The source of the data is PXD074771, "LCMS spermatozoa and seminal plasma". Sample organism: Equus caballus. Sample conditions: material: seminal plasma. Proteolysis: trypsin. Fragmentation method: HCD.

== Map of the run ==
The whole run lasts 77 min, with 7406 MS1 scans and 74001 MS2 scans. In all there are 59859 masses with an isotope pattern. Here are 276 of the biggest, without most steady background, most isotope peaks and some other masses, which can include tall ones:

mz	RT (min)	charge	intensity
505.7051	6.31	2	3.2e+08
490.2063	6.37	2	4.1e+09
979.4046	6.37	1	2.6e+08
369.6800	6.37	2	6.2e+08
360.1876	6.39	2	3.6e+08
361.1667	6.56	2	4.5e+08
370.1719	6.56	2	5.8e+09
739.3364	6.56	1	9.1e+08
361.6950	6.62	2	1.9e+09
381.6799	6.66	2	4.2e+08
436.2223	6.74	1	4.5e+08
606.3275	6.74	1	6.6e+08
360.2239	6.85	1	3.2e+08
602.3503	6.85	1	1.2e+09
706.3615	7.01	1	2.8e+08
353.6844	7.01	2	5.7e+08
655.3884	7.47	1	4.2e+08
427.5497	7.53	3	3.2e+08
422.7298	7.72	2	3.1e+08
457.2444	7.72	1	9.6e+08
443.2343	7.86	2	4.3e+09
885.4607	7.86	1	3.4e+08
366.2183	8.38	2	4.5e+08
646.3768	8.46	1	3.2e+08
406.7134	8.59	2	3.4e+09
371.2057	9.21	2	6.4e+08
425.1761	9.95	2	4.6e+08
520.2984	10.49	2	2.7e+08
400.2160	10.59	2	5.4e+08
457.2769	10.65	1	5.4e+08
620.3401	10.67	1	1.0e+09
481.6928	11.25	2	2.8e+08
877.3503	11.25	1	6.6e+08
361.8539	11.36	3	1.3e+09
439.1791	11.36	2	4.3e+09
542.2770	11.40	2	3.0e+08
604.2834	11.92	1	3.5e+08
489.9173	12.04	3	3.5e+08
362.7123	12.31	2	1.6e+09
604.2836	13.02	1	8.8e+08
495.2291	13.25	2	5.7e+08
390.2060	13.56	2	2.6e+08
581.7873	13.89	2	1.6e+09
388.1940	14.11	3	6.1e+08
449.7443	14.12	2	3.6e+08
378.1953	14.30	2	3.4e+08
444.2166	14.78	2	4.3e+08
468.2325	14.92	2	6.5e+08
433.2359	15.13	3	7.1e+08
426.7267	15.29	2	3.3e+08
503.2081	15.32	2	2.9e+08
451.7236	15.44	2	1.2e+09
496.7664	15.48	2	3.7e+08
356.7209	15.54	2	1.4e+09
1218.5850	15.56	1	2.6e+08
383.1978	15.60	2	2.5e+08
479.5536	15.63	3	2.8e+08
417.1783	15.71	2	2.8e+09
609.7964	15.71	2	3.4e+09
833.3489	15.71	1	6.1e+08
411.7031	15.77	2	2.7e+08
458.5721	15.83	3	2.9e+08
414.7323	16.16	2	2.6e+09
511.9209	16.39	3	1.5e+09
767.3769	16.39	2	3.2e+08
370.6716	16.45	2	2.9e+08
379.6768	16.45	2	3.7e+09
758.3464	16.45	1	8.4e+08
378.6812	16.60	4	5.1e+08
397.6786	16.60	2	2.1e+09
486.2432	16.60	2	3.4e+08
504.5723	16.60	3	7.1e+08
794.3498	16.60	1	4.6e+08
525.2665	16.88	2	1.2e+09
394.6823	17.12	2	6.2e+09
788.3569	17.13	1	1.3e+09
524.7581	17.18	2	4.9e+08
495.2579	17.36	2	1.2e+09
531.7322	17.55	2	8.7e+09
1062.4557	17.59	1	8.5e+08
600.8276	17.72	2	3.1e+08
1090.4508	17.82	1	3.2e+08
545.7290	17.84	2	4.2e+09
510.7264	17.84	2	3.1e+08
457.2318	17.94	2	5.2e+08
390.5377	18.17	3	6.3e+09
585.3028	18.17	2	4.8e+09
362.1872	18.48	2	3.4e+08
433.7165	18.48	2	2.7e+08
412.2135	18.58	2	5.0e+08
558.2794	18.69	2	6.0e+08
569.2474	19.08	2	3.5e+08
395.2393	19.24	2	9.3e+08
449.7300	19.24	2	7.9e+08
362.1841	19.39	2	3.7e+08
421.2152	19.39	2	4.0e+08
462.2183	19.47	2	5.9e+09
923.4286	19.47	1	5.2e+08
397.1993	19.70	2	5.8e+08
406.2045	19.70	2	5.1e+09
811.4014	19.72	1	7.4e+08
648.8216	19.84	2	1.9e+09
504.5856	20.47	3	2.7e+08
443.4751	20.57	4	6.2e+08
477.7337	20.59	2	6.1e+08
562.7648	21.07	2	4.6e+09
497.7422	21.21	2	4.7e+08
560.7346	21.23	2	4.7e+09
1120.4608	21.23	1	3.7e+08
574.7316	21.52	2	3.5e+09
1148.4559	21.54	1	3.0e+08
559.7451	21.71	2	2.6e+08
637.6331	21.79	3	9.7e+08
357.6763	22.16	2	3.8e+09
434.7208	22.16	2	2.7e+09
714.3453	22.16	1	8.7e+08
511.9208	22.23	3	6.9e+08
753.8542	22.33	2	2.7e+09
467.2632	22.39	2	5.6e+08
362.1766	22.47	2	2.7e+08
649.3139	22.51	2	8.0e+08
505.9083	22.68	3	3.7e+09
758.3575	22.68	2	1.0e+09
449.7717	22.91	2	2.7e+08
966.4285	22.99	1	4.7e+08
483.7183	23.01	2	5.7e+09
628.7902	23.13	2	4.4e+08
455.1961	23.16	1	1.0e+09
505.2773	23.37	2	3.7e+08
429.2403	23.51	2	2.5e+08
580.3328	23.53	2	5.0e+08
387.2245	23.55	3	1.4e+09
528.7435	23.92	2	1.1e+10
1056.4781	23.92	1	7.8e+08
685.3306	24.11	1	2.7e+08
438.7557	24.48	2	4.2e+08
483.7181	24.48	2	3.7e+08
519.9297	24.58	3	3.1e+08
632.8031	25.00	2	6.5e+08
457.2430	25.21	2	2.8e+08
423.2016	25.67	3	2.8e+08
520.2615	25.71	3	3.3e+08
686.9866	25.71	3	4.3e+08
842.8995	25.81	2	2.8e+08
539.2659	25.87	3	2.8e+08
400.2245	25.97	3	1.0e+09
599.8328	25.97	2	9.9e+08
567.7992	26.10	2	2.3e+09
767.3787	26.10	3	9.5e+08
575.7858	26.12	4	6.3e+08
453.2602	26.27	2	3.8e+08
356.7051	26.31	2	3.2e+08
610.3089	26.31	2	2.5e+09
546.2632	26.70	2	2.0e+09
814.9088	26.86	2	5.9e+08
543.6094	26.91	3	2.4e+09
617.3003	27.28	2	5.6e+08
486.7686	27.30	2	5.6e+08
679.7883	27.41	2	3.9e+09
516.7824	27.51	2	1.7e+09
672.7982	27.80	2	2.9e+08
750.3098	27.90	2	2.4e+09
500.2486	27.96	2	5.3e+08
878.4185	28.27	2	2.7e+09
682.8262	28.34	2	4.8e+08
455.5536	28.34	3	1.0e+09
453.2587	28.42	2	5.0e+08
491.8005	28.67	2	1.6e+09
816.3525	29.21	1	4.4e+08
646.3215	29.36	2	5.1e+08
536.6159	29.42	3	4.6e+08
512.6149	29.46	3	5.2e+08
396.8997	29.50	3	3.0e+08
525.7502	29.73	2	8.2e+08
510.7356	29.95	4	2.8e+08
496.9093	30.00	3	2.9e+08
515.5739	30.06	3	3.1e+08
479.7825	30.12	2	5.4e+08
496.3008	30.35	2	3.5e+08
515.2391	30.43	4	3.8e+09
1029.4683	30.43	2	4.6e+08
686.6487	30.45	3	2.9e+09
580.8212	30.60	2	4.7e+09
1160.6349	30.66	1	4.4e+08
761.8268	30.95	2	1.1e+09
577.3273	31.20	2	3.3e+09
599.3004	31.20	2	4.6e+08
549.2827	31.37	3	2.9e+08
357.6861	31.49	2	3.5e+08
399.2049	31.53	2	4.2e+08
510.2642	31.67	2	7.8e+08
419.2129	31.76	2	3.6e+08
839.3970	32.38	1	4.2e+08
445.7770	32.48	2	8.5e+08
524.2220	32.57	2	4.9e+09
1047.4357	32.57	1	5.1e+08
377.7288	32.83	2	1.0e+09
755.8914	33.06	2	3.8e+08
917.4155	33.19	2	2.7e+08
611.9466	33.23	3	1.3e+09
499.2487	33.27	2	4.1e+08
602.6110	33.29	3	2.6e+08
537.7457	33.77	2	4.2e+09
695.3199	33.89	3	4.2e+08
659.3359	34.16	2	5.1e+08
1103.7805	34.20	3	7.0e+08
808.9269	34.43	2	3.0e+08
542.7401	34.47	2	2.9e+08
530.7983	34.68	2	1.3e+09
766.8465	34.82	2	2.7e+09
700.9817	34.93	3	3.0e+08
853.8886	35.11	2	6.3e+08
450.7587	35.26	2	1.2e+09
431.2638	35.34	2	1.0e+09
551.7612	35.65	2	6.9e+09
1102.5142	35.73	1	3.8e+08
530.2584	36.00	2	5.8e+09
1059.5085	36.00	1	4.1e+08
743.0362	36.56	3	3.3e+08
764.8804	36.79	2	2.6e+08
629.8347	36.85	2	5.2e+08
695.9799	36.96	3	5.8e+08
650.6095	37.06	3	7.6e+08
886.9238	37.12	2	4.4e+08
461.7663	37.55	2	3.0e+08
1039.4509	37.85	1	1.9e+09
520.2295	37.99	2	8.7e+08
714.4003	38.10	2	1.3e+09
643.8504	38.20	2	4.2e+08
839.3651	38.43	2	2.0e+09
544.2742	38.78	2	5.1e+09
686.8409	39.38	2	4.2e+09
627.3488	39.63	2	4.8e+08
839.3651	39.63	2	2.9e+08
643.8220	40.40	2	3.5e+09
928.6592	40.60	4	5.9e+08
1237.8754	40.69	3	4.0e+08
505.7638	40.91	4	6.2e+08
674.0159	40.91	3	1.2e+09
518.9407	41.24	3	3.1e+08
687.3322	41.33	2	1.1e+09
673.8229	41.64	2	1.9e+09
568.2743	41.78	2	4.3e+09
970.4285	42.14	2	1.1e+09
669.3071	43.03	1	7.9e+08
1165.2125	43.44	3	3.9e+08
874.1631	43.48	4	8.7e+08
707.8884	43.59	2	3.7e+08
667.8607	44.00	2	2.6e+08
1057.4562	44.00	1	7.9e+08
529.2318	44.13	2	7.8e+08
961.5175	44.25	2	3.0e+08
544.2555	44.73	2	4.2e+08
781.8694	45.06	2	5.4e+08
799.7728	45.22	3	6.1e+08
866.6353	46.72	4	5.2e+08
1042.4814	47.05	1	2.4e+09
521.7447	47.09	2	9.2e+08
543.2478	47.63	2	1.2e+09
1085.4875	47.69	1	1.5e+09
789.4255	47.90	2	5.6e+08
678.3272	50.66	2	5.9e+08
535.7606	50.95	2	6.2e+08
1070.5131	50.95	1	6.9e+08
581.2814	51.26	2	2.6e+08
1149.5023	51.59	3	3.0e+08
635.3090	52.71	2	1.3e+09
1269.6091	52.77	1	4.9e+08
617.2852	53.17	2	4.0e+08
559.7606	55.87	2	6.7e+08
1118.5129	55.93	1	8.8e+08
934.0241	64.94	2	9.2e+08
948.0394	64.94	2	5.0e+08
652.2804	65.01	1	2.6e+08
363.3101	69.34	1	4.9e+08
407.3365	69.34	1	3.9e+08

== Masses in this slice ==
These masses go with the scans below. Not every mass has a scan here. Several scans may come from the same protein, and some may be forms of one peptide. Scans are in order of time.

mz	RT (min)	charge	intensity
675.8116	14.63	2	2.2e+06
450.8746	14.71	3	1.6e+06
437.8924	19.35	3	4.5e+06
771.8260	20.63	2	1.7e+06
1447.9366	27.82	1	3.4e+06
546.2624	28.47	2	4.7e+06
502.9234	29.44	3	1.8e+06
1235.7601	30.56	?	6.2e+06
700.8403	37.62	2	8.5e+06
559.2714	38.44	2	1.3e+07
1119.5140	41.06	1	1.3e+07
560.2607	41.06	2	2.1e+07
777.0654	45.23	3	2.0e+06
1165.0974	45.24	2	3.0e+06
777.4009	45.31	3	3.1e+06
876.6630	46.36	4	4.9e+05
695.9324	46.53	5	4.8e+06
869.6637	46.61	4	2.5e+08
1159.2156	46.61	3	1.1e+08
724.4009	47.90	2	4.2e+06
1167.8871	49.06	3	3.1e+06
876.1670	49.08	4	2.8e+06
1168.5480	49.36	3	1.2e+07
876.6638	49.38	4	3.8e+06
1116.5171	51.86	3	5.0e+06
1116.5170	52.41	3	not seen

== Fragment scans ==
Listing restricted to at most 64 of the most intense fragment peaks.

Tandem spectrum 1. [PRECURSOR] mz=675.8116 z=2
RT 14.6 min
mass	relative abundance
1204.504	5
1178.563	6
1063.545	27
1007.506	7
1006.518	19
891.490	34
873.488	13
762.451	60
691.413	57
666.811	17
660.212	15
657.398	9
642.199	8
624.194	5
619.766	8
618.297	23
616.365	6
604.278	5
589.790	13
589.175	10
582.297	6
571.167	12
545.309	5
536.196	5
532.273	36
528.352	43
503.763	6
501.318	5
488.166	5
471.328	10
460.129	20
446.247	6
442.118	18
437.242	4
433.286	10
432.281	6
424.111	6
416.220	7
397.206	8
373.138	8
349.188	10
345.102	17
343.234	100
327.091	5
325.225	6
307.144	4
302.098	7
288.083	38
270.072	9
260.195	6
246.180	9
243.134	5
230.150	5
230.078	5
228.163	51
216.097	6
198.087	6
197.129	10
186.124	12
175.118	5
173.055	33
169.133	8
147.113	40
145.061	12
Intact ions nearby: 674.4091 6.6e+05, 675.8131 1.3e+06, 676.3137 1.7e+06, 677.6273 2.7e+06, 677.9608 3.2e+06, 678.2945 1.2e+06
Proposed peptides:
1. DGDGDEAYGKPVK (confidence 0.99)
Protein: Choline transporter-like protein (SLC44A4, F6PQH3)
Identified fragments:
147.11  y1
246.18  y2
343.23  y3
471.33  y4
528.35  y5
691.41  y6
762.45  y7
891.49  y8
446.25  y8^2+
1006.52  y9
503.76  y9^2+
1063.55  y10
532.27  y10^2+
1178.56  y11
589.79  y11^2+
618.30  y12^2+
173.06  b2
288.08  b3
345.10  b4
460.13  b5
589.18  b6
660.21  b7
1204.50  b12
325.23  y3-18
873.49  y8-18
437.24  y8-18^2+
270.07  b3-18
327.09  b4-18
442.12  b5-18
571.17  b6-18
642.20  b7-18
145.06  a2
666.81  prec-18^2+
169.13  internal-PV-28
186.12  internal-GK
197.13  internal-PV
230.08  internal-GDG
302.10  internal-GDE
349.19  internal-YGK
373.14  internal-GDEA

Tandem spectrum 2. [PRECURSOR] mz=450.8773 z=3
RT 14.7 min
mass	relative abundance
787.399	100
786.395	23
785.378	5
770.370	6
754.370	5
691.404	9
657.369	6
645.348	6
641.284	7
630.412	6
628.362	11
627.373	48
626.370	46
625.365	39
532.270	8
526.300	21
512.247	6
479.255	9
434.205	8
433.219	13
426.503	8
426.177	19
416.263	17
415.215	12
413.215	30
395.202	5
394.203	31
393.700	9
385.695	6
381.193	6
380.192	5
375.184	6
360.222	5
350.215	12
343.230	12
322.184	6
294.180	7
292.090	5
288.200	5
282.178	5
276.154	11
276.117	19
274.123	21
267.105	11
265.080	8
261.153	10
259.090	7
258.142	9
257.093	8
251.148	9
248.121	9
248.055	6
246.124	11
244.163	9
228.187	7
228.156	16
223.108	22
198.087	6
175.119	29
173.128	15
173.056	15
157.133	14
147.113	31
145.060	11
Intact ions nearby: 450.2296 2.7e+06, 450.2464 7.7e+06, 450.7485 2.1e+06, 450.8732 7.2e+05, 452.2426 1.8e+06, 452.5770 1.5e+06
Same neutral mass as scan 1, at another charge and at about the same time. The peaks in common include that scan's b2, y1, y3, y6 and y10^2+.
Proposed peptides:
1. DGDGDEAYGKPVK (confidence 0.90)
Protein: Choline transporter-like protein (SLC44A4, F6PQH3)
Identified fragments:
147.11  y1
343.23  y3
691.40  y6
532.27  y10^2+
173.06  b2
145.06  a2

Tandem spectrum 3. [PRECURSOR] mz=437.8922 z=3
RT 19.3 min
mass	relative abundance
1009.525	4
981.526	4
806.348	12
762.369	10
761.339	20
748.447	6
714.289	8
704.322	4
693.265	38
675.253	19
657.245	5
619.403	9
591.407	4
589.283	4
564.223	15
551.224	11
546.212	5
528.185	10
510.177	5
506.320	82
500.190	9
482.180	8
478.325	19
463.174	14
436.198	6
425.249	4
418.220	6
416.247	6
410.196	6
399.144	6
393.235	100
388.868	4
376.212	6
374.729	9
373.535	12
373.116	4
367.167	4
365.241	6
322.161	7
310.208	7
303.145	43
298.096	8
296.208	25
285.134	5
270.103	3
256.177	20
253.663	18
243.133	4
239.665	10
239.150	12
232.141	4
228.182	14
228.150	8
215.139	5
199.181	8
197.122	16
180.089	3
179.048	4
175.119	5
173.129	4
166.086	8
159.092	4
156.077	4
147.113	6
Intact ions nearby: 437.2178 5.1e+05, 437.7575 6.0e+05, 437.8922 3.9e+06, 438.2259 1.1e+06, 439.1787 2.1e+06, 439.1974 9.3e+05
Proposed peptides: no confident match

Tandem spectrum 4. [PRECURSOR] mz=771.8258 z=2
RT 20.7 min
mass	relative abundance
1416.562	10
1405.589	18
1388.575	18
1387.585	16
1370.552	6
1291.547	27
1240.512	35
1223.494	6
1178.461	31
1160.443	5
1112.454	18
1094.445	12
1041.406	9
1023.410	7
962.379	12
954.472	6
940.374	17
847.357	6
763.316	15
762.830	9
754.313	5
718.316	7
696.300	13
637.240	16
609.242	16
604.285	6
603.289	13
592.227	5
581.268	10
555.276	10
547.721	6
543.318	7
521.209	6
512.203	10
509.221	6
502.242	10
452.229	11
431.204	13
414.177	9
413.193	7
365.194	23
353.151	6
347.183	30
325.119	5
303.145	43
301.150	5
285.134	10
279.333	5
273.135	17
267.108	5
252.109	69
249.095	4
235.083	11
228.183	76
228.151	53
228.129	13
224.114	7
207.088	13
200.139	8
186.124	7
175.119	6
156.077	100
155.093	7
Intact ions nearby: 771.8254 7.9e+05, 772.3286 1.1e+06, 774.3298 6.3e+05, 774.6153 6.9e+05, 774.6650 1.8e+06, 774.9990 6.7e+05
Proposed peptides:
1. HNLSEDEDTAQFH (confidence 0.99)
Protein: Kallikrein-1E2 (KLK1E2, Q6H321)
Identified fragments:
156.08  y1
303.15  y2
431.20  y3
502.24  y4
603.29  y5
718.32  y6
847.36  y7
962.38  y8
1178.46  y10
1291.55  y11
1405.59  y12
252.11  b2
365.19  b3
452.23  b4
581.27  b5
696.30  b6
940.37  b8
1041.41  b9
521.21  b9^2+
1112.45  b10
1240.51  b11
1387.59  b12
285.13  y2-18
413.19  y3-18
414.18  y3-17
1160.44  y10-18
1388.58  y12-17
235.08  b2-17
347.18  b3-18
1023.41  b9-18
512.20  b9-18^2+
1094.45  b10-18
547.72  b10-18^2+
1223.49  b11-17
1370.55  b12-17
224.11  a2
762.83  prec-18^2+
763.32  prec-17^2+
301.15  internal-TAQ

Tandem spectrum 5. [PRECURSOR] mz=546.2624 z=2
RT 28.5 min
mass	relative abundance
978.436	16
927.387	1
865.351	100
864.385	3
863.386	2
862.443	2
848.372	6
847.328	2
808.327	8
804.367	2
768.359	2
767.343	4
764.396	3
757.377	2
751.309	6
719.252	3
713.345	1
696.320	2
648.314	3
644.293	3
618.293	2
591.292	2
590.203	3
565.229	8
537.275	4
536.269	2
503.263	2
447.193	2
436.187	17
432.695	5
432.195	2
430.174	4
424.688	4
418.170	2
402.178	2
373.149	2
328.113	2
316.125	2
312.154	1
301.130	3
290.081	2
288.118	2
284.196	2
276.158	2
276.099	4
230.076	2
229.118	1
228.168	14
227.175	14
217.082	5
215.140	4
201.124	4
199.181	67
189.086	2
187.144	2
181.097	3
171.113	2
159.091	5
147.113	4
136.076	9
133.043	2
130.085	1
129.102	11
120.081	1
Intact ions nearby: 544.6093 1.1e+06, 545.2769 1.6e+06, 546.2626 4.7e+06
Proposed peptides:
1. IIGGWEC[Carbamidomethyl]EK (confidence 0.99)
Protein: Kallikrein-1E2 (KLK1E2, Q6H321)
Identified fragments:
147.11  y1
276.16  y2
436.19  y3
565.23  y4
751.31  y5
808.33  y6
865.35  y7
978.44  y8
227.18  b2
284.20  b3
129.10  y1-18
130.09  y1-17
199.18  a2
171.11  internal-IG
290.08  internal-EC[Carbamidomethyl]
301.13  internal-GGW
373.15  internal-GWE
430.17  internal-GGWE
133.04  C(cam) immonium
159.09  W immonium

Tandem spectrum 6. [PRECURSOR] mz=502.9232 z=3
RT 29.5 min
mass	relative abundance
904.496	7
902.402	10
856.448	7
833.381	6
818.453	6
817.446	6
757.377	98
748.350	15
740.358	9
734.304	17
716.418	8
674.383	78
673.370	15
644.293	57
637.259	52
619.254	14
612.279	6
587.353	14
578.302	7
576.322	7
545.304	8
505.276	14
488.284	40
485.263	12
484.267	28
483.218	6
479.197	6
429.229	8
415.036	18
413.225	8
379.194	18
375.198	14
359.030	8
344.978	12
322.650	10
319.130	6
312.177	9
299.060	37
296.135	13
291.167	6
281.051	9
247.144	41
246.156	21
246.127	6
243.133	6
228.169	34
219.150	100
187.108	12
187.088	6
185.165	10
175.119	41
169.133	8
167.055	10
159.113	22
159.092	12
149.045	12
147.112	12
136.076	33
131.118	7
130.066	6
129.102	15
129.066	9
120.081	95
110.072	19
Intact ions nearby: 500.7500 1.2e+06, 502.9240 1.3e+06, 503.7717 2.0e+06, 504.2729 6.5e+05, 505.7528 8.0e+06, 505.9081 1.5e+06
Proposed peptides:
1. ASHPEDPVSVLEAR (confidence 0.99)
Protein: Dipeptidyl peptidase 2 (DPP7, F6YP32)
Identified fragments:
175.12  y1
246.16  y2
375.20  y3
488.28  y4
587.35  y5
674.38  y6
296.14  b3
637.26  b6
319.13  b6^2+
734.30  b7
833.38  b8
484.27  y9-18^2+
902.40  b9-18
110.07  H immonium

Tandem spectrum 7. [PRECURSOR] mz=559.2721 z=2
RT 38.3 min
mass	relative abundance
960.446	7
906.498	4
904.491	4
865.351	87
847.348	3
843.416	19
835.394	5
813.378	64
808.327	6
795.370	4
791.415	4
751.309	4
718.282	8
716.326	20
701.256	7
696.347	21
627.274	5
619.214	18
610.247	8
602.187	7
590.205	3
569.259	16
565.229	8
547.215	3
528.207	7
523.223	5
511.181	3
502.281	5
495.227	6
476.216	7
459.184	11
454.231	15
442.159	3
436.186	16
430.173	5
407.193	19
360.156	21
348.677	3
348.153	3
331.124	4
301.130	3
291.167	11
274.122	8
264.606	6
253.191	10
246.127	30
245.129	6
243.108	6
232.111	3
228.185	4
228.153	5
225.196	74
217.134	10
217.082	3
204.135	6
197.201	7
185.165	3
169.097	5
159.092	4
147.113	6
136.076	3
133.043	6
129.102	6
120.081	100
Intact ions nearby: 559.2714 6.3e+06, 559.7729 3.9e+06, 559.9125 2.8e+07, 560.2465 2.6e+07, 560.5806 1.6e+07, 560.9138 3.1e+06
Relative to scan 5, the neutral mass is about 26.02 Da heavier. The peaks in common include scan 5's y1, y3, y4, y5, y6 and y7. Shifted by that mass: scan 5's b2 to 253.19.
Proposed peptides:
1. [Delta:H(2)C(2)]-IIGGWEC[Carbamidomethyl]EK (confidence 0.85)
Protein: Kallikrein-1E2 (KLK1E2, Q6H321)
Identified fragments:
147.11  y1
436.19  y3
565.23  y4
751.31  y5
808.33  y6
865.35  y7
253.19  b2
129.10  y1-18
547.22  y4-18
847.35  y7-18
225.20  a2
301.13  internal-GGW
430.17  internal-GGWE
133.04  C(cam) immonium
159.09  W immonium

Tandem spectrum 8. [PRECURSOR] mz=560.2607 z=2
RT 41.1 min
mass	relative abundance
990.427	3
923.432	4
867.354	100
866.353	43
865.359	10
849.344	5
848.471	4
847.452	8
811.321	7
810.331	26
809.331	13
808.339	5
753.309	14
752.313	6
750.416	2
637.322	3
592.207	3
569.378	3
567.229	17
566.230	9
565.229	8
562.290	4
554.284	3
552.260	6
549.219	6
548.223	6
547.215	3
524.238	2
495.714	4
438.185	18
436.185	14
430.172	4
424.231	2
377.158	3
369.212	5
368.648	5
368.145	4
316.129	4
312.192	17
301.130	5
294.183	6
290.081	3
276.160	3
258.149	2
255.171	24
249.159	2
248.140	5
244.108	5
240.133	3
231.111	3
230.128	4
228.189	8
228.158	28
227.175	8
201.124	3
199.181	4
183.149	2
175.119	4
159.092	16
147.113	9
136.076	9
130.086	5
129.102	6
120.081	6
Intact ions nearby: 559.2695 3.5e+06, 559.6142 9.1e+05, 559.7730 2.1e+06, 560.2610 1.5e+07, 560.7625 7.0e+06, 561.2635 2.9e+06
Relative to scan 5, the neutral mass is about 28.00 Da heavier. Shared peaks include that scan's y1, y2, y3, y4, y6 and y7. Shifted by that mass: scan 5's b2 to 255.17, b3 to 312.19.
Proposed peptides:
1. [Formyl]-IIGGWEC[Carbamidomethyl]EK (confidence 0.90)
Protein: Kallikrein-1E2 (KLK1E2, Q6H321)
Identified fragments:
147.11  y1
276.16  y2
436.19  y3
565.23  y4
808.34  y6
865.36  y7
255.17  b2
312.19  b3
369.21  b4
129.10  y1-18
130.09  y1-17
258.15  y2-18
547.22  y4-18
294.18  b3-18
227.18  a2
301.13  internal-GGW
430.17  internal-GGWE
159.09  W immonium

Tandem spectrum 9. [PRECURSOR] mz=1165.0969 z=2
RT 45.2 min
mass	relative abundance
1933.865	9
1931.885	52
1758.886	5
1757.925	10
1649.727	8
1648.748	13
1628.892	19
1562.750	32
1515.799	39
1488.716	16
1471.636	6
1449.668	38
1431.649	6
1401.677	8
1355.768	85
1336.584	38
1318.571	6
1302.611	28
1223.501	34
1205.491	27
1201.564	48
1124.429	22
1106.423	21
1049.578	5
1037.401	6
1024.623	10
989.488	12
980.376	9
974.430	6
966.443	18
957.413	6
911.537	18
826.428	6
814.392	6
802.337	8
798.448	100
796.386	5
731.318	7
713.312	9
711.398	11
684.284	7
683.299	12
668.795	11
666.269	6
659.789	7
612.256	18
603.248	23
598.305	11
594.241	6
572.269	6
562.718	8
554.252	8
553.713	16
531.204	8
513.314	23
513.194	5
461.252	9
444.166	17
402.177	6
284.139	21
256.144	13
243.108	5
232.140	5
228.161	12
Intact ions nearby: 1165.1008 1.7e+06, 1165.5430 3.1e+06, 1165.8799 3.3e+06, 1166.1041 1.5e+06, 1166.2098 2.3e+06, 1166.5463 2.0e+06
Proposed peptides:
1. ESLNQELC[Carbamidomethyl]PSFLLPSTPALGR (confidence 0.90)
Protein: Choline transporter-like protein (SLC44A4, F6PQH3)
Identified fragments:
232.14  y2
513.31  y5
798.45  y8
911.54  y9
1024.62  y10
1355.77  y13
1515.80  y14
1628.89  y15
1757.93  y16
572.27  b5
814.39  b7
974.43  b8
554.25  b5-18
683.30  b6-18
684.28  b6-17
796.39  b7-18
Probable second peptide in the scan: TYHTC[Carbamidomethyl]TTDGSVLLIPWC[Carbamidomethyl]SVTPDYDLHGAWK, charge 3, m/z 1165.21; its peaks: b3 402.18, y4 461.25, y6 711.40, b8 980.38, y8 989.49, b9 1037.40, b10 1124.43, y10 1201.56, b11 1223.50, y11 1302.61, b12 1336.58, y12 1401.68, b13 1449.67, y13 1488.72, b14 1562.75, y14 1648.75, y16 1931.89

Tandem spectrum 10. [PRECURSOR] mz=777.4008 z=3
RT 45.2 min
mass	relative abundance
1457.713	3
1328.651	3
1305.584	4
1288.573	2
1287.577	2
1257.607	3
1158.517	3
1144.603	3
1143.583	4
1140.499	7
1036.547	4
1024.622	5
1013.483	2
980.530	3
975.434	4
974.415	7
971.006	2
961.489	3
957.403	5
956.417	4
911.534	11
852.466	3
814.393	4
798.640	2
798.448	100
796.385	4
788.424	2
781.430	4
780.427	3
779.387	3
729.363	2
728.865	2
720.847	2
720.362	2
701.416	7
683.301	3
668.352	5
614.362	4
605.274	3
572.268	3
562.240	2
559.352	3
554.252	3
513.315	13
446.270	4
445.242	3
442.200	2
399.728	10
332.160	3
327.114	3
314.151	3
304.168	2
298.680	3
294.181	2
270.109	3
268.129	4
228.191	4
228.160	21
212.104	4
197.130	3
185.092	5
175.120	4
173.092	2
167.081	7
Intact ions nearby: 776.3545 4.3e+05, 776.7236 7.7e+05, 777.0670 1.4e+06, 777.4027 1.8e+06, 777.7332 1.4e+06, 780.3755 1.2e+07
Proposed peptides:
1. ESLNQELC[Carbamidomethyl]PSFLLPSTPALGR as its M+1 isotope (confidence 0.99)
Protein: Choline transporter-like protein (SLC44A4, F6PQH3)
Identified fragments:
175.12  y1
513.32  y5
614.36  y6
798.45  y8
399.73  y8^2+
911.53  y9
1024.62  y10
572.27  b5
814.39  b7
1158.52  b10
1305.58  b11
298.68  y6-18^2+
781.43  y8-17
554.25  b5-18
683.30  b6-18
796.39  b7-18
956.42  b8-18
957.40  b8-17
1140.50  b10-18
1287.58  b11-18
167.08  internal-PS-18
185.09  internal-PS
314.15  internal-PSF-18
332.16  internal-PSF
445.24  internal-PSFL
1288.57  b11-18 13C

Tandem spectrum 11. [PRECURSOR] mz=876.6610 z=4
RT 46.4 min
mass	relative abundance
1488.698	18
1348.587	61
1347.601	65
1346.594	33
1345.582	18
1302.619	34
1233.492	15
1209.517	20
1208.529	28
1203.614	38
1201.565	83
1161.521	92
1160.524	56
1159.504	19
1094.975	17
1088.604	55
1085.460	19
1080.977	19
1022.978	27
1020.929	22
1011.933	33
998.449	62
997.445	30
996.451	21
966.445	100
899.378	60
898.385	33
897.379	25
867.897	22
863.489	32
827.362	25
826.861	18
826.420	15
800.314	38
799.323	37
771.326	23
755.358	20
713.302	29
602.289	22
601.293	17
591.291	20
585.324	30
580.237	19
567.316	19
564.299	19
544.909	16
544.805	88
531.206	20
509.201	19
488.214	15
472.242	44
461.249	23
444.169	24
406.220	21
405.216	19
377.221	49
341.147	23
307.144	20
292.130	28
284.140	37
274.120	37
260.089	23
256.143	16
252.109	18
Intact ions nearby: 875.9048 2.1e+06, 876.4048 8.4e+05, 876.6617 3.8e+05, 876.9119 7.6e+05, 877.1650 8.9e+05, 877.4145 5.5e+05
Proposed peptides:
1. HNLSEDEDTAQFHQVSDSFLDPQFDLS[Formyl]LLK (confidence 0.35)
Protein: Kallikrein-1E2 (KLK1E2, Q6H321), if the peptide is right
Identified fragments:
863.49  y7
1088.60  y9
544.81  y9^2+
1203.61  y10
252.11  b2
826.86  b14^2+
1020.93  b18^2+
1208.53  b21^2+
1011.93  b18-18^2+
1085.46  b19-18^2+
827.36  b14^2+ 13C

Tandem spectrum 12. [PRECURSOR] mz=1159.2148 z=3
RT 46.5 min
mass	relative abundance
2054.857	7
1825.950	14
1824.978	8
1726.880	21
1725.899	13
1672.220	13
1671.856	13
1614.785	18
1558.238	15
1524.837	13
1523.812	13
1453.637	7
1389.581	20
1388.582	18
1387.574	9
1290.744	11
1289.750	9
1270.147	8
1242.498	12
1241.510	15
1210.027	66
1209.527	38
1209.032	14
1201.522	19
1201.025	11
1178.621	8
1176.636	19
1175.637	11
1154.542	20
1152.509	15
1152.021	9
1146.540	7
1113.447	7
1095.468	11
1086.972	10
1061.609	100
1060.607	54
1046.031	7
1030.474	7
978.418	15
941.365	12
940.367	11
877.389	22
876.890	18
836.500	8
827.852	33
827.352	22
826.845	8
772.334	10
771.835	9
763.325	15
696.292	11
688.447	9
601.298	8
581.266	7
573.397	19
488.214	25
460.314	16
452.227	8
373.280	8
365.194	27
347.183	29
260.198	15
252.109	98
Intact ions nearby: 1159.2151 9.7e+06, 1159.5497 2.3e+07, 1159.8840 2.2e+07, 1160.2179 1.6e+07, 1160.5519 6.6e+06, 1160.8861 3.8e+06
Relative to scan 4, the neutral mass is about 1932.99 Da heavier. The peaks in common include scan 4's b2, b3, b4, b5, b6, b8 and b12.
Proposed peptides:
1. HNLSEDEDTAQFHQVSDSFLDPQFDLSLLK (confidence 0.90)
Protein: Kallikrein-1E2 (KLK1E2, Q6H321)
Identified fragments:
260.20  y2
373.28  y3
460.31  y4
573.40  y5
1060.61  y9
1175.64  y10
252.11  b2
365.19  b3
452.23  b4
581.27  b5
696.29  b6
940.37  b8
1387.57  b12
826.85  b14^2+
347.18  b3-18
488.21  internal-DPQF
601.30  internal-PQFDL
941.37  b8 13C

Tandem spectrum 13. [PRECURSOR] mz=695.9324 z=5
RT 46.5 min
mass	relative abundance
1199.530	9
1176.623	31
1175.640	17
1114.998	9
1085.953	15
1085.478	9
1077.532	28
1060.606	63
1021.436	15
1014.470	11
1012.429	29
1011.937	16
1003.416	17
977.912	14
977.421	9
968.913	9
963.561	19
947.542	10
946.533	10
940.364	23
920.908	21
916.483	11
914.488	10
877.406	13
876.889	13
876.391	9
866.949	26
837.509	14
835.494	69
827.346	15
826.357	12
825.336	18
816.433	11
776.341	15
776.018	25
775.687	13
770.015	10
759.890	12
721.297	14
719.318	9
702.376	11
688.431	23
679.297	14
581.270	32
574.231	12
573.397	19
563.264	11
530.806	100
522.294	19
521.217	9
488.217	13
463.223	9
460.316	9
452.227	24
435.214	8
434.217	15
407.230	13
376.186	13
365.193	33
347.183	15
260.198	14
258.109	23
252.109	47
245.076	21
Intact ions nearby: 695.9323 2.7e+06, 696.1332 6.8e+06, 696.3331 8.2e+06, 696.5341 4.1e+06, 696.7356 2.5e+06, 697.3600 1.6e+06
Same neutral mass as scan 12, in a different charge state and at about the same time. Recurring here: scan 12's b4, b5, b8, y2, y4, y5, y9 and y10.
Proposed peptides:
1. HNLSEDEDTAQFHQVSDSFLDPQFDLSLLK (confidence 0.99)
Protein: Kallikrein-1E2 (KLK1E2, Q6H321)
Identified fragments:
260.20  y2
460.32  y4
573.40  y5
688.43  y6
835.49  y7
963.56  y8
1060.61  y9
530.81  y9^2+
1175.64  y10
252.11  b2
365.19  b3
452.23  b4
581.27  b5
825.34  b7
940.36  b8
521.22  b9^2+
876.39  b15^2+
977.42  b17^2+
946.53  y8-17
522.29  y9-17^2+
347.18  b3-18
434.22  b4-18
563.26  b5-18
968.91  b17-17^2+
1011.94  b18-18^2+
1012.43  b18-17^2+
1085.48  b19-18^2+
1085.95  b19-17^2+
1199.53  b21-18^2+
245.08  internal-ED
376.19  internal-FLD
463.22  internal-DSFL
488.22  internal-DPQF
876.89  b15^2+ 13C
947.54  y8-17 13C

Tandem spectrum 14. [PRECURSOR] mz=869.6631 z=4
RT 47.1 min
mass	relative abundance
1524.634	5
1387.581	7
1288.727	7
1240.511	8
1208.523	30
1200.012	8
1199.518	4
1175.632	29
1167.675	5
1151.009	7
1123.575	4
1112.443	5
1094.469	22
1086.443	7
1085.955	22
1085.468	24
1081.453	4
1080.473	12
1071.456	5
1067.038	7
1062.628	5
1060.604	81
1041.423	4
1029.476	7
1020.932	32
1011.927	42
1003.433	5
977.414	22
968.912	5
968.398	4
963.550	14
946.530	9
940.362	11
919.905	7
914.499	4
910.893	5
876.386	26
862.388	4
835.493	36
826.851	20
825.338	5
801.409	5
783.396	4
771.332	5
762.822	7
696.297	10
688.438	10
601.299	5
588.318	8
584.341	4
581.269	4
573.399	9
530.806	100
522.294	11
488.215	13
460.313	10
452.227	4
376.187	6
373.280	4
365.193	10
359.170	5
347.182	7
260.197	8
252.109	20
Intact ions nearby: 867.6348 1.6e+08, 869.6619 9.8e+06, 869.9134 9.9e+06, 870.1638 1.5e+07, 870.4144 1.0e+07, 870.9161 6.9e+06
Same neutral mass as scan 12, at another charge. Shared peaks include scan 12's b12, b14^2+, y2, y3, y4, y5, y9 and y10.
Proposed peptides:
1. HNLSEDEDTAQFHQVSDSFLDPQFDLSLLK (confidence 0.99)
Protein: Kallikrein-1E2 (KLK1E2, Q6H321)
Identified fragments:
260.20  y2
373.28  y3
460.31  y4
573.40  y5
835.49  y7
963.55  y8
1060.60  y9
530.81  y9^2+
1175.63  y10
588.32  y10^2+
1288.73  y11
252.11  b2
365.19  b3
452.23  b4
581.27  b5
696.30  b6
825.34  b7
940.36  b8
1041.42  b9
1112.44  b10
1240.51  b11
1387.58  b12
1524.63  b13
762.82  b13^2+
826.85  b14^2+
876.39  b15^2+
919.91  b16^2+
977.41  b17^2+
1020.93  b18^2+
1094.47  b19^2+
1151.01  b20^2+
1208.52  b21^2+
946.53  y8-17
522.29  y9-17^2+
347.18  b3-18
910.89  b16-18^2+
968.40  b17-18^2+
968.91  b17-17^2+
1011.93  b18-18^2+
1085.47  b19-18^2+
1085.96  b19-17^2+
1199.52  b21-18^2+
1200.01  b21-17^2+
376.19  internal-FLD
488.22  internal-DPQF
601.30  internal-PQFDL

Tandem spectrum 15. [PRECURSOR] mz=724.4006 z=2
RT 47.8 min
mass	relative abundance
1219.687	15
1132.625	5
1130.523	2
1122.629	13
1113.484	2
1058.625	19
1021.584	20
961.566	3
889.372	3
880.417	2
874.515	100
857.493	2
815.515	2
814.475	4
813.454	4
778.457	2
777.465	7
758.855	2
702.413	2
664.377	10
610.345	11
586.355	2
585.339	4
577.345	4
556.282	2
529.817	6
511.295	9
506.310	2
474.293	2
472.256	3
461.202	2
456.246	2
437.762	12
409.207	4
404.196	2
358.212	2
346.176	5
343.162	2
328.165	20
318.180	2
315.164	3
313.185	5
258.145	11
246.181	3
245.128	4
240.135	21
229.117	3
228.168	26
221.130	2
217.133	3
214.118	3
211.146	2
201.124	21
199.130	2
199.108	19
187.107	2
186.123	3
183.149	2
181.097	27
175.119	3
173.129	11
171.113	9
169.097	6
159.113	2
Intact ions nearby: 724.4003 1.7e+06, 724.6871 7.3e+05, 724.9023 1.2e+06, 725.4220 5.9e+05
Proposed peptides:
1. DIPTFPLSAAFIR (confidence 0.99)
Protein: Choline transporter-like protein (SLC44A4, F6PQH3)
Identified fragments:
175.12  y1
506.31  y4
577.35  y5
664.38  y6
777.47  y7
874.52  y8
437.76  y8^2+
1021.58  y9
511.30  y9^2+
1122.63  y10
1219.69  y11
610.35  y11^2+
229.12  b2
857.49  y8-17
409.21  b4-18
556.28  b5-18
201.12  a2
171.11  internal-PT-28
181.10  internal-PT-18
183.15  internal-IP-28
199.11  internal-PT
211.15  internal-IP
217.13  internal-FP-28
245.13  internal-FP
328.17  internal-PTF-18
346.18  internal-PTF
358.21  internal-FPL

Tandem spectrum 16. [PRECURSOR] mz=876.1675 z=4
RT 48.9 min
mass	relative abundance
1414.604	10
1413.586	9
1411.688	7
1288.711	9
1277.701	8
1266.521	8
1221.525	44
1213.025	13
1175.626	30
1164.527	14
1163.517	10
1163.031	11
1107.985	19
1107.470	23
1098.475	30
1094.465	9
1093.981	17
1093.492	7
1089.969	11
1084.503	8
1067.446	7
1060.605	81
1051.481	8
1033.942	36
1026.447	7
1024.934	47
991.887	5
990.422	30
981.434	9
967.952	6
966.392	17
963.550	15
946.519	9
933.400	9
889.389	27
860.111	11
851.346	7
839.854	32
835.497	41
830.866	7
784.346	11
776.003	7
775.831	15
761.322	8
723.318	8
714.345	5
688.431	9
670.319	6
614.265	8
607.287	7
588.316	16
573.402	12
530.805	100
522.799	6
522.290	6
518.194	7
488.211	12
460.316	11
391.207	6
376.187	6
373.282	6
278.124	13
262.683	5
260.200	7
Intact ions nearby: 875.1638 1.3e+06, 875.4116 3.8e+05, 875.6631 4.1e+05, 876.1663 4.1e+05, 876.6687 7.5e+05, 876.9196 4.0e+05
Relative to scan 13, the neutral mass is about 26.02 Da heavier. Shared peaks include scan 13's y4, y5, y6, y7, y8, y9, y9^2+ and y10. Shifted by that mass: scan 13's b2 to 278.12, b3 to 391.21, b5 to 607.29, b7 to 851.35, b8 to 966.39.
Proposed peptides:
1. [Delta:H(2)C(2)]-HNLSEDEDTAQFHQVSDSFLDPQFDLSLLK (confidence 0.70)
Protein: Kallikrein-1E2 (KLK1E2, Q6H321), if the peptide is right
Identified fragments:
260.20  y2
373.28  y3
460.32  y4
573.40  y5
688.43  y6
835.50  y7
963.55  y8
1060.61  y9
530.81  y9^2+
1175.63  y10
588.32  y10^2+
1288.71  y11
278.12  b2
391.21  b3
607.29  b5
851.35  b7
966.39  b8
1067.45  b9
1266.52  b11
1413.59  b12
775.83  b13^2+
839.85  b14^2+
889.39  b15^2+
990.42  b17^2+
1033.94  b18^2+
1107.47  b19^2+
1221.53  b21^2+
946.52  y8-17
522.29  y9-17^2+
830.87  b14-18^2+
981.43  b17-18^2+
1024.93  b18-18^2+
1098.48  b19-18^2+
1213.03  b21-17^2+
376.19  internal-FLD
488.21  internal-DPQF

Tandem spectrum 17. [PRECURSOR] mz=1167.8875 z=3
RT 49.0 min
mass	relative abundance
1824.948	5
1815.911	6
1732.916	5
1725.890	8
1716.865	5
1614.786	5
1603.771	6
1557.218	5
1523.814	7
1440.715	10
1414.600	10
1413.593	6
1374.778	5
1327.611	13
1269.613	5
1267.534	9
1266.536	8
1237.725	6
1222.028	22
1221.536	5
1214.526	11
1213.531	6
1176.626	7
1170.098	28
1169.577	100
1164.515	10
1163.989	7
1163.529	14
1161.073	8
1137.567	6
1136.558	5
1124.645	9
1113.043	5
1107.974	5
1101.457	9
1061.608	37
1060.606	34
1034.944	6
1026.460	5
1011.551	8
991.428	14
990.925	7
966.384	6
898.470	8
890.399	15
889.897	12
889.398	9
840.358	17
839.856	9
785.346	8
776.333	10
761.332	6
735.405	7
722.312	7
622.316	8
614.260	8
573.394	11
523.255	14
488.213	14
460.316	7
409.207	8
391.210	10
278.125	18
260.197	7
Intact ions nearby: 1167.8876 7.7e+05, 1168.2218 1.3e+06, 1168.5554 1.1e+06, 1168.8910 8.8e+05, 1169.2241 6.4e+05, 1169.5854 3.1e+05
Proposed peptides:
1. [Delta:H(2)C(2)]-HNLSEDEDTAQFHQVSDSFLDPQFDLSLLK (confidence 0.35)
Protein: Kallikrein-1E2 (KLK1E2, Q6H321), if the peptide is right
Identified fragments:
260.20  y2
460.32  y4
573.39  y5
1060.61  y9
278.13  b2
391.21  b3
722.31  b6
966.38  b8
1266.54  b11
1413.59  b12
839.86  b14^2+
889.40  b15^2+
1221.54  b21^2+
1603.77  y28-18^2+
488.21  internal-DPQF
840.36  b14^2+ 13C
889.90  b15^2+ 13C
890.40  b15^2+ 13C2
1061.61  y9 13C
1267.53  b11 13C
1414.60  b12 13C

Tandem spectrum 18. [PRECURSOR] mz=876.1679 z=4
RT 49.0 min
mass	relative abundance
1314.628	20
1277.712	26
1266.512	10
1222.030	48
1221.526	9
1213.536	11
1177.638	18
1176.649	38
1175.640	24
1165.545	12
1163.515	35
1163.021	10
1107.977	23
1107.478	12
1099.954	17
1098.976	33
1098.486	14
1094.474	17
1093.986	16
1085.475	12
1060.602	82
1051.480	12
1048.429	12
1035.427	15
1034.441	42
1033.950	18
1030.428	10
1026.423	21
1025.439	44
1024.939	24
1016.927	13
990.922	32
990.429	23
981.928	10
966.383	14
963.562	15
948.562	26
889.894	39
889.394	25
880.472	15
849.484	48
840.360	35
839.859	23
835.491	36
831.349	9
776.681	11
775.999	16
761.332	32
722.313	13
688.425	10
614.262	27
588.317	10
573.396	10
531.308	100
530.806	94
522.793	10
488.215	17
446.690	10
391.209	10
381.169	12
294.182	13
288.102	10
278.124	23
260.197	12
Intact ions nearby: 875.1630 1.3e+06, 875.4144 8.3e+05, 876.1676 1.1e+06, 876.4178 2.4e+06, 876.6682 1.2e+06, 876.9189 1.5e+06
Compared with scan 13, the neutral mass is about 26.02 Da heavier. Recurring here: scan 13's y2, y5, y6, y7, y8, y9, y9^2+ and y10. Moved by the same mass, divided by the ion's charge: scan 13's b2 to 278.12, b3 to 391.21, b8 to 966.38, b15^2+ to 889.39, b17^2+ to 990.43.
Proposed peptides:
1. [Delta:H(2)C(2)]-HNLSEDEDTAQFHQVSDSFLDPQFDLSLLK (confidence 0.75)
Protein: Kallikrein-1E2 (KLK1E2, Q6H321), if the peptide is right
Identified fragments:
260.20  y2
573.40  y5
688.43  y6
835.49  y7
963.56  y8
1060.60  y9
530.81  y9^2+
1175.64  y10
588.32  y10^2+
278.12  b2
391.21  b3
722.31  b6
966.38  b8
1266.51  b11
839.86  b14^2+
889.39  b15^2+
990.43  b17^2+
1033.95  b18^2+
1107.48  b19^2+
1221.53  b21^2+
831.35  b14-17^2+
1024.94  b18-18^2+
1025.44  b18-17^2+
1098.49  b19-18^2+
1098.98  b19-17^2+
488.22  internal-DPQF
531.31  y9^2+ 13C
840.36  b14^2+ 13C
889.89  b15^2+ 13C
990.92  b17^2+ 13C
1107.98  b19^2+ 13C

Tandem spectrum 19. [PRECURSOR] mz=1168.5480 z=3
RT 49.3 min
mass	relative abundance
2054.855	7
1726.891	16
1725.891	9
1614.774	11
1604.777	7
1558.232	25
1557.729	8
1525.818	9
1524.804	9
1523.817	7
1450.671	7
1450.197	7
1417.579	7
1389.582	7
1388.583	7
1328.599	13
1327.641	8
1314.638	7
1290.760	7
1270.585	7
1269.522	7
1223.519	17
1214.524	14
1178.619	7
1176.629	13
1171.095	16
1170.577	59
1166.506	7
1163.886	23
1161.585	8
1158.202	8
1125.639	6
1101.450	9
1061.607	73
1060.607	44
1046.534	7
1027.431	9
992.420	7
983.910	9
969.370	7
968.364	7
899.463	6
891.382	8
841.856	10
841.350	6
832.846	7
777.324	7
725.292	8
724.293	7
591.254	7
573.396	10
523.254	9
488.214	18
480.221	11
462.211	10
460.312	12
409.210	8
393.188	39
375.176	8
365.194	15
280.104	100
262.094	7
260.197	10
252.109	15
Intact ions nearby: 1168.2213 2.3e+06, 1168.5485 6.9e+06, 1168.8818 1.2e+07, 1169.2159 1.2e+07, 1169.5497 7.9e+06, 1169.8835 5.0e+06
Proposed peptides:
1. [Formyl]-HNLSEDEDTAQFHQVSDSFLDPQFDLSLLK (confidence 0.40)
Protein: Kallikrein-1E2 (KLK1E2, Q6H321), if the peptide is right
Identified fragments:
260.20  y2
460.31  y4
573.40  y5
1060.61  y9
280.10  b2
393.19  b3
480.22  b4
724.29  b6
968.36  b8
262.09  b2-18
375.18  b3-18
462.21  b4-18
591.25  b5-18
252.11  a2
365.19  a3
488.21  internal-DPQF
969.37  b8 13C

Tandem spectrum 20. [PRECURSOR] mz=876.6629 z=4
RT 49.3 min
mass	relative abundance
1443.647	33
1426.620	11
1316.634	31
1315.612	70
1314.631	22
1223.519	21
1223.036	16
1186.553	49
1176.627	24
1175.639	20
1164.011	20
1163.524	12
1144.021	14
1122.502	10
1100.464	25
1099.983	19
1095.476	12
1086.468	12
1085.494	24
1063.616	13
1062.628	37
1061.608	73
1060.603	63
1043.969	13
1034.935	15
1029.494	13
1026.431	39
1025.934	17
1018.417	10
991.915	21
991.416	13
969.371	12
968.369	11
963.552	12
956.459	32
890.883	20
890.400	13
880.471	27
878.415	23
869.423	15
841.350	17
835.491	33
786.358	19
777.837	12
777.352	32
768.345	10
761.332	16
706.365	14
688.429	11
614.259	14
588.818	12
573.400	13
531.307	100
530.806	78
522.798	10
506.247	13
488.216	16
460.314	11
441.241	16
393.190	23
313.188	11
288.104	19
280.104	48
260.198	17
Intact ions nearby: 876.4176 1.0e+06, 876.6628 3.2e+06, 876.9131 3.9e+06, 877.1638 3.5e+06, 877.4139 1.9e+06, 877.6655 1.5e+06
Proposed peptides:
1. [Formyl]-HNLSEDEDTAQFHQVSDSFLDPQFDLSLLK (confidence 0.35)
Protein: Kallikrein-1E2 (KLK1E2, Q6H321), if the peptide is right
Identified fragments:
260.20  y2
460.31  y4
573.40  y5
688.43  y6
835.49  y7
963.55  y8
1060.60  y9
530.81  y9^2+
1175.64  y10
280.10  b2
393.19  b3
968.37  b8
890.40  b15^2+
991.42  b17^2+
1034.94  b18^2+
1025.93  b18-18^2+
1026.43  b18-17^2+
488.22  internal-DPQF
531.31  y9^2+ 13C
969.37  b8 13C
991.92  b17^2+ 13C
1061.61  y9 13C

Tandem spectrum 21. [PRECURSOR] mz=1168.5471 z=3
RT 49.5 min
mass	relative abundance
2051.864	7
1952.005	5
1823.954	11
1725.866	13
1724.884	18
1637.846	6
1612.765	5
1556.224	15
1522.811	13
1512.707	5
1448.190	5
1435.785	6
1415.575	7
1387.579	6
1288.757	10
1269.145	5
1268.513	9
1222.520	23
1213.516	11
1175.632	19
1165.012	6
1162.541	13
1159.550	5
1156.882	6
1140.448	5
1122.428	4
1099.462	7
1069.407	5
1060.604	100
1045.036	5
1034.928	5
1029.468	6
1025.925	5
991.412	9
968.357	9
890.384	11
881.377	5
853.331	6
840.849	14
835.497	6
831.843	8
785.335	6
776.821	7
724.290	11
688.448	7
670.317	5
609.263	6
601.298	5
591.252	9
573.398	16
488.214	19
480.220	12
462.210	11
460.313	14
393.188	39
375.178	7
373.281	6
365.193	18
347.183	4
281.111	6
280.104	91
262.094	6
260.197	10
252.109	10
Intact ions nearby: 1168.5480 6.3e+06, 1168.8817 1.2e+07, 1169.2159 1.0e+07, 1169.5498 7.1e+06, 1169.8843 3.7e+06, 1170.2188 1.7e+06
Compared with scan 13, this peptide measures about 27.99 Da heavier. Shared peaks include scan 13's y2, y4, y5, y7, y9 and y10. Moved by the same mass: scan 13's b2 to 280.10, b3 to 393.19, b4 to 480.22, b5 to 609.26, b7 to 853.33.
Proposed peptides:
1. [Formyl]-HNLSEDEDTAQFHQVSDSFLDPQFDLSLLK (confidence 0.80)
Protein: Kallikrein-1E2 (KLK1E2, Q6H321), if the peptide is right
Identified fragments:
260.20  y2
373.28  y3
460.31  y4
573.40  y5
835.50  y7
1060.60  y9
1175.63  y10
1435.79  y12
1522.81  y13
1637.85  y14
1724.88  y15
1823.95  y16
1952.01  y17
1045.04  y18^2+
1448.19  y25^2+
1512.71  y26^2+
1556.22  y27^2+
1612.77  y28^2+
280.10  b2
393.19  b3
480.22  b4
609.26  b5
724.29  b6
853.33  b7
968.36  b8
1069.41  b9
1140.45  b10
1268.51  b11
1415.58  b12
776.82  b13^2+
840.85  b14^2+
890.38  b15^2+
991.41  b17^2+
1034.93  b18^2+
1165.01  b20^2+
1222.52  b21^2+
262.09  b2-18
375.18  b3-18
462.21  b4-18
591.25  b5-18
1122.43  b10-18
831.84  b14-18^2+
881.38  b15-18^2+
1025.93  b18-18^2+
1099.46  b19-18^2+
1213.52  b21-18^2+
252.11  a2
365.19  a3
1387.58  a12
1162.54  prec-18^3+
488.21  internal-DPQF
601.30  internal-PQFDL

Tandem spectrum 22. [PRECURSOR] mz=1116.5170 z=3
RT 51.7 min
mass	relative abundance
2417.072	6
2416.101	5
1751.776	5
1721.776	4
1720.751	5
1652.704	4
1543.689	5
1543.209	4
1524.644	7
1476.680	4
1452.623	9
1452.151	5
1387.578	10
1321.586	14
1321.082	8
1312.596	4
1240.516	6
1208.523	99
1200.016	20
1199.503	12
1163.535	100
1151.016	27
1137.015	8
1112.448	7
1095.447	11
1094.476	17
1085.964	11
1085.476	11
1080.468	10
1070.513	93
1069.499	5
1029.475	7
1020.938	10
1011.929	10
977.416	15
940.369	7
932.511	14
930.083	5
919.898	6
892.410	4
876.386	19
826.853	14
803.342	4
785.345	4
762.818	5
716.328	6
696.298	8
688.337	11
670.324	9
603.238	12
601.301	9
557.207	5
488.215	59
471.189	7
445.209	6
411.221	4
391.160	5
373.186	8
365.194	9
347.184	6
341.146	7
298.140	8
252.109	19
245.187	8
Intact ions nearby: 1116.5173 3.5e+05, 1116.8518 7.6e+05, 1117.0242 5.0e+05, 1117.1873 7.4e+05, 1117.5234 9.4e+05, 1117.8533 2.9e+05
Compared with scan 12, the neutral mass is about 128.09 Da lighter. The peaks in common include that scan's b2, b3, b6, b8, b12 and b14^2+. Shifted by that mass: that scan's y3 to 245.19 (y2 here), y9 to 932.51 (y8 here).
Proposed peptides:
1. HNLSEDEDTAQFHQVSDSFLDPQFDLSLL (confidence 0.99)
Protein: Kallikrein-1E2 (KLK1E2, Q6H321)
Identified fragments:
245.19  y2
932.51  y8
252.11  b2
365.19  b3
696.30  b6
940.37  b8
1112.45  b10
1240.52  b11
1387.58  b12
1524.64  b13
762.82  b13^2+
1652.70  b14
826.85  b14^2+
1751.78  b15
876.39  b15^2+
919.90  b16^2+
977.42  b17^2+
1020.94  b18^2+
1094.48  b19^2+
1151.02  b20^2+
1208.52  b21^2+
1321.08  b23^2+
1452.15  b25^2+
347.18  b3-18
1011.93  b18-18^2+
1085.48  b19-18^2+
1085.96  b19-17^2+
1199.50  b21-18^2+
1200.02  b21-17^2+
1543.69  b27-17^2+
341.15  internal-DPQ
373.19  internal-PQF
391.16  internal-QFD
488.22  internal-DPQF
601.30  internal-PQFDL
688.34  internal-PQFDLS
1321.59  b23^2+ 13C

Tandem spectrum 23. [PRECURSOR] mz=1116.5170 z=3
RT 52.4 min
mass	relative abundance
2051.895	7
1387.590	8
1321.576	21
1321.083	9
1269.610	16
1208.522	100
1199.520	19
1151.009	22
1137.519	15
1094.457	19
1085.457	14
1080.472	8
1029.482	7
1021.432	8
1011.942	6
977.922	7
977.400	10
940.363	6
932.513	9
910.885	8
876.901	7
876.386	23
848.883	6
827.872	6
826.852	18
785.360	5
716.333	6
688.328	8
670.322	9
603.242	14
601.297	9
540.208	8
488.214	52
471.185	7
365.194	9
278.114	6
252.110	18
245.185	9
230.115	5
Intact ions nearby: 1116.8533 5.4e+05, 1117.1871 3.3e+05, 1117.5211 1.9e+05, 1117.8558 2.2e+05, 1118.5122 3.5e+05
Same precursor as scan 22. The peaks in common include scan 22's b14^2+, b15^2+, b19^2+, b20^2+, b21^2+, b23^2+, y2 and y8.
Proposed peptides:
1. HNLSEDEDTAQFHQVSDSFLDPQFDLSLL (confidence 0.90)
Protein: Kallikrein-1E2 (KLK1E2, Q6H321)
Identified fragments:
245.19  y2
932.51  y8
252.11  b2
365.19  b3
940.36  b8
1387.59  b12
826.85  b14^2+
876.39  b15^2+
1094.46  b19^2+
1151.01  b20^2+
1208.52  b21^2+
1321.08  b23^2+
910.89  b16-18^2+
1085.46  b19-18^2+
1199.52  b21-18^2+
488.21  internal-DPQF
601.30  internal-PQFDL
688.33  internal-PQFDLS
1321.58  b23^2+ 13C

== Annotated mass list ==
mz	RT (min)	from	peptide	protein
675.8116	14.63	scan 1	DGDGDEAYGKPVK	SLC44A4
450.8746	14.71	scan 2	DGDGDEAYGKPVK	SLC44A4
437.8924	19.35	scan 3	unlabelled	-
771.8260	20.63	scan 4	HNLSEDEDTAQFH	KLK1E2
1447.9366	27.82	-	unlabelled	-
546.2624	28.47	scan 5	IIGGWEC[Carbamidomethyl]EK	KLK1E2
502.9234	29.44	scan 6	ASHPEDPVSVLEAR	DPP7
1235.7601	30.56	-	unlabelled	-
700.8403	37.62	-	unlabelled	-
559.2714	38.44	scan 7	[Delta:H(2)C(2)]-IIGGWEC[Carbamidomethyl]EK	KLK1E2
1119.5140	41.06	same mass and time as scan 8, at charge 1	[Formyl]-IIGGWEC[Carbamidomethyl]EK	KLK1E2
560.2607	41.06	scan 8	[Formyl]-IIGGWEC[Carbamidomethyl]EK	KLK1E2
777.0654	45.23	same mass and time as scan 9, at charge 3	ESLNQELC[Carbamidomethyl]PSFLLPSTPALGR	SLC44A4
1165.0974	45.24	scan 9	ESLNQELC[Carbamidomethyl]PSFLLPSTPALGR	SLC44A4
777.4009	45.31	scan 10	ESLNQELC[Carbamidomethyl]PSFLLPSTPALGR as its M+1 isotope	SLC44A4
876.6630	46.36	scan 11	HNLSEDEDTAQFHQVSDSFLDPQFDLS[Formyl]LLK (only a guess)	KLK1E2, if the peptide is right
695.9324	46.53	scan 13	HNLSEDEDTAQFHQVSDSFLDPQFDLSLLK	KLK1E2
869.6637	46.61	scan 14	HNLSEDEDTAQFHQVSDSFLDPQFDLSLLK	KLK1E2
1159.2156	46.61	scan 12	HNLSEDEDTAQFHQVSDSFLDPQFDLSLLK	KLK1E2
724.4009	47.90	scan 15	DIPTFPLSAAFIR	SLC44A4
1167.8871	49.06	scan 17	[Delta:H(2)C(2)]-HNLSEDEDTAQFHQVSDSFLDPQFDLSLLK (only a guess)	KLK1E2, if the peptide is right
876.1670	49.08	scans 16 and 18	[Delta:H(2)C(2)]-HNLSEDEDTAQFHQVSDSFLDPQFDLSLLK (uncertain)	KLK1E2, if the peptide is right
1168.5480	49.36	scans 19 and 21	[Formyl]-HNLSEDEDTAQFHQVSDSFLDPQFDLSLLK (uncertain)	KLK1E2, if the peptide is right
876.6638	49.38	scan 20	[Formyl]-HNLSEDEDTAQFHQVSDSFLDPQFDLSLLK (only a guess)	KLK1E2, if the peptide is right
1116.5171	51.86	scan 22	HNLSEDEDTAQFHQVSDSFLDPQFDLSLL	KLK1E2
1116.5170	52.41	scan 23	HNLSEDEDTAQFHQVSDSFLDPQFDLSLL	KLK1E2

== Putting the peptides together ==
- Scans 1, 2, 9, 10 and 15: 3 peptides of Choline transporter-like protein (SLC44A4, F6PQH3). These scans cover residues 6-18, 160-180 and 479-491 of its 708 residues.
- Scans 4, 5, 7, 8, 12, 13, 14, 22 and 23: 4 peptides of Kallikrein-1E2 (KLK1E2, Q6H321). These scans cover residues 25-33 and 78-107 of its 261 residues. Scans 11, 16, 17, 18, 19, 20 and 21 may belong here too.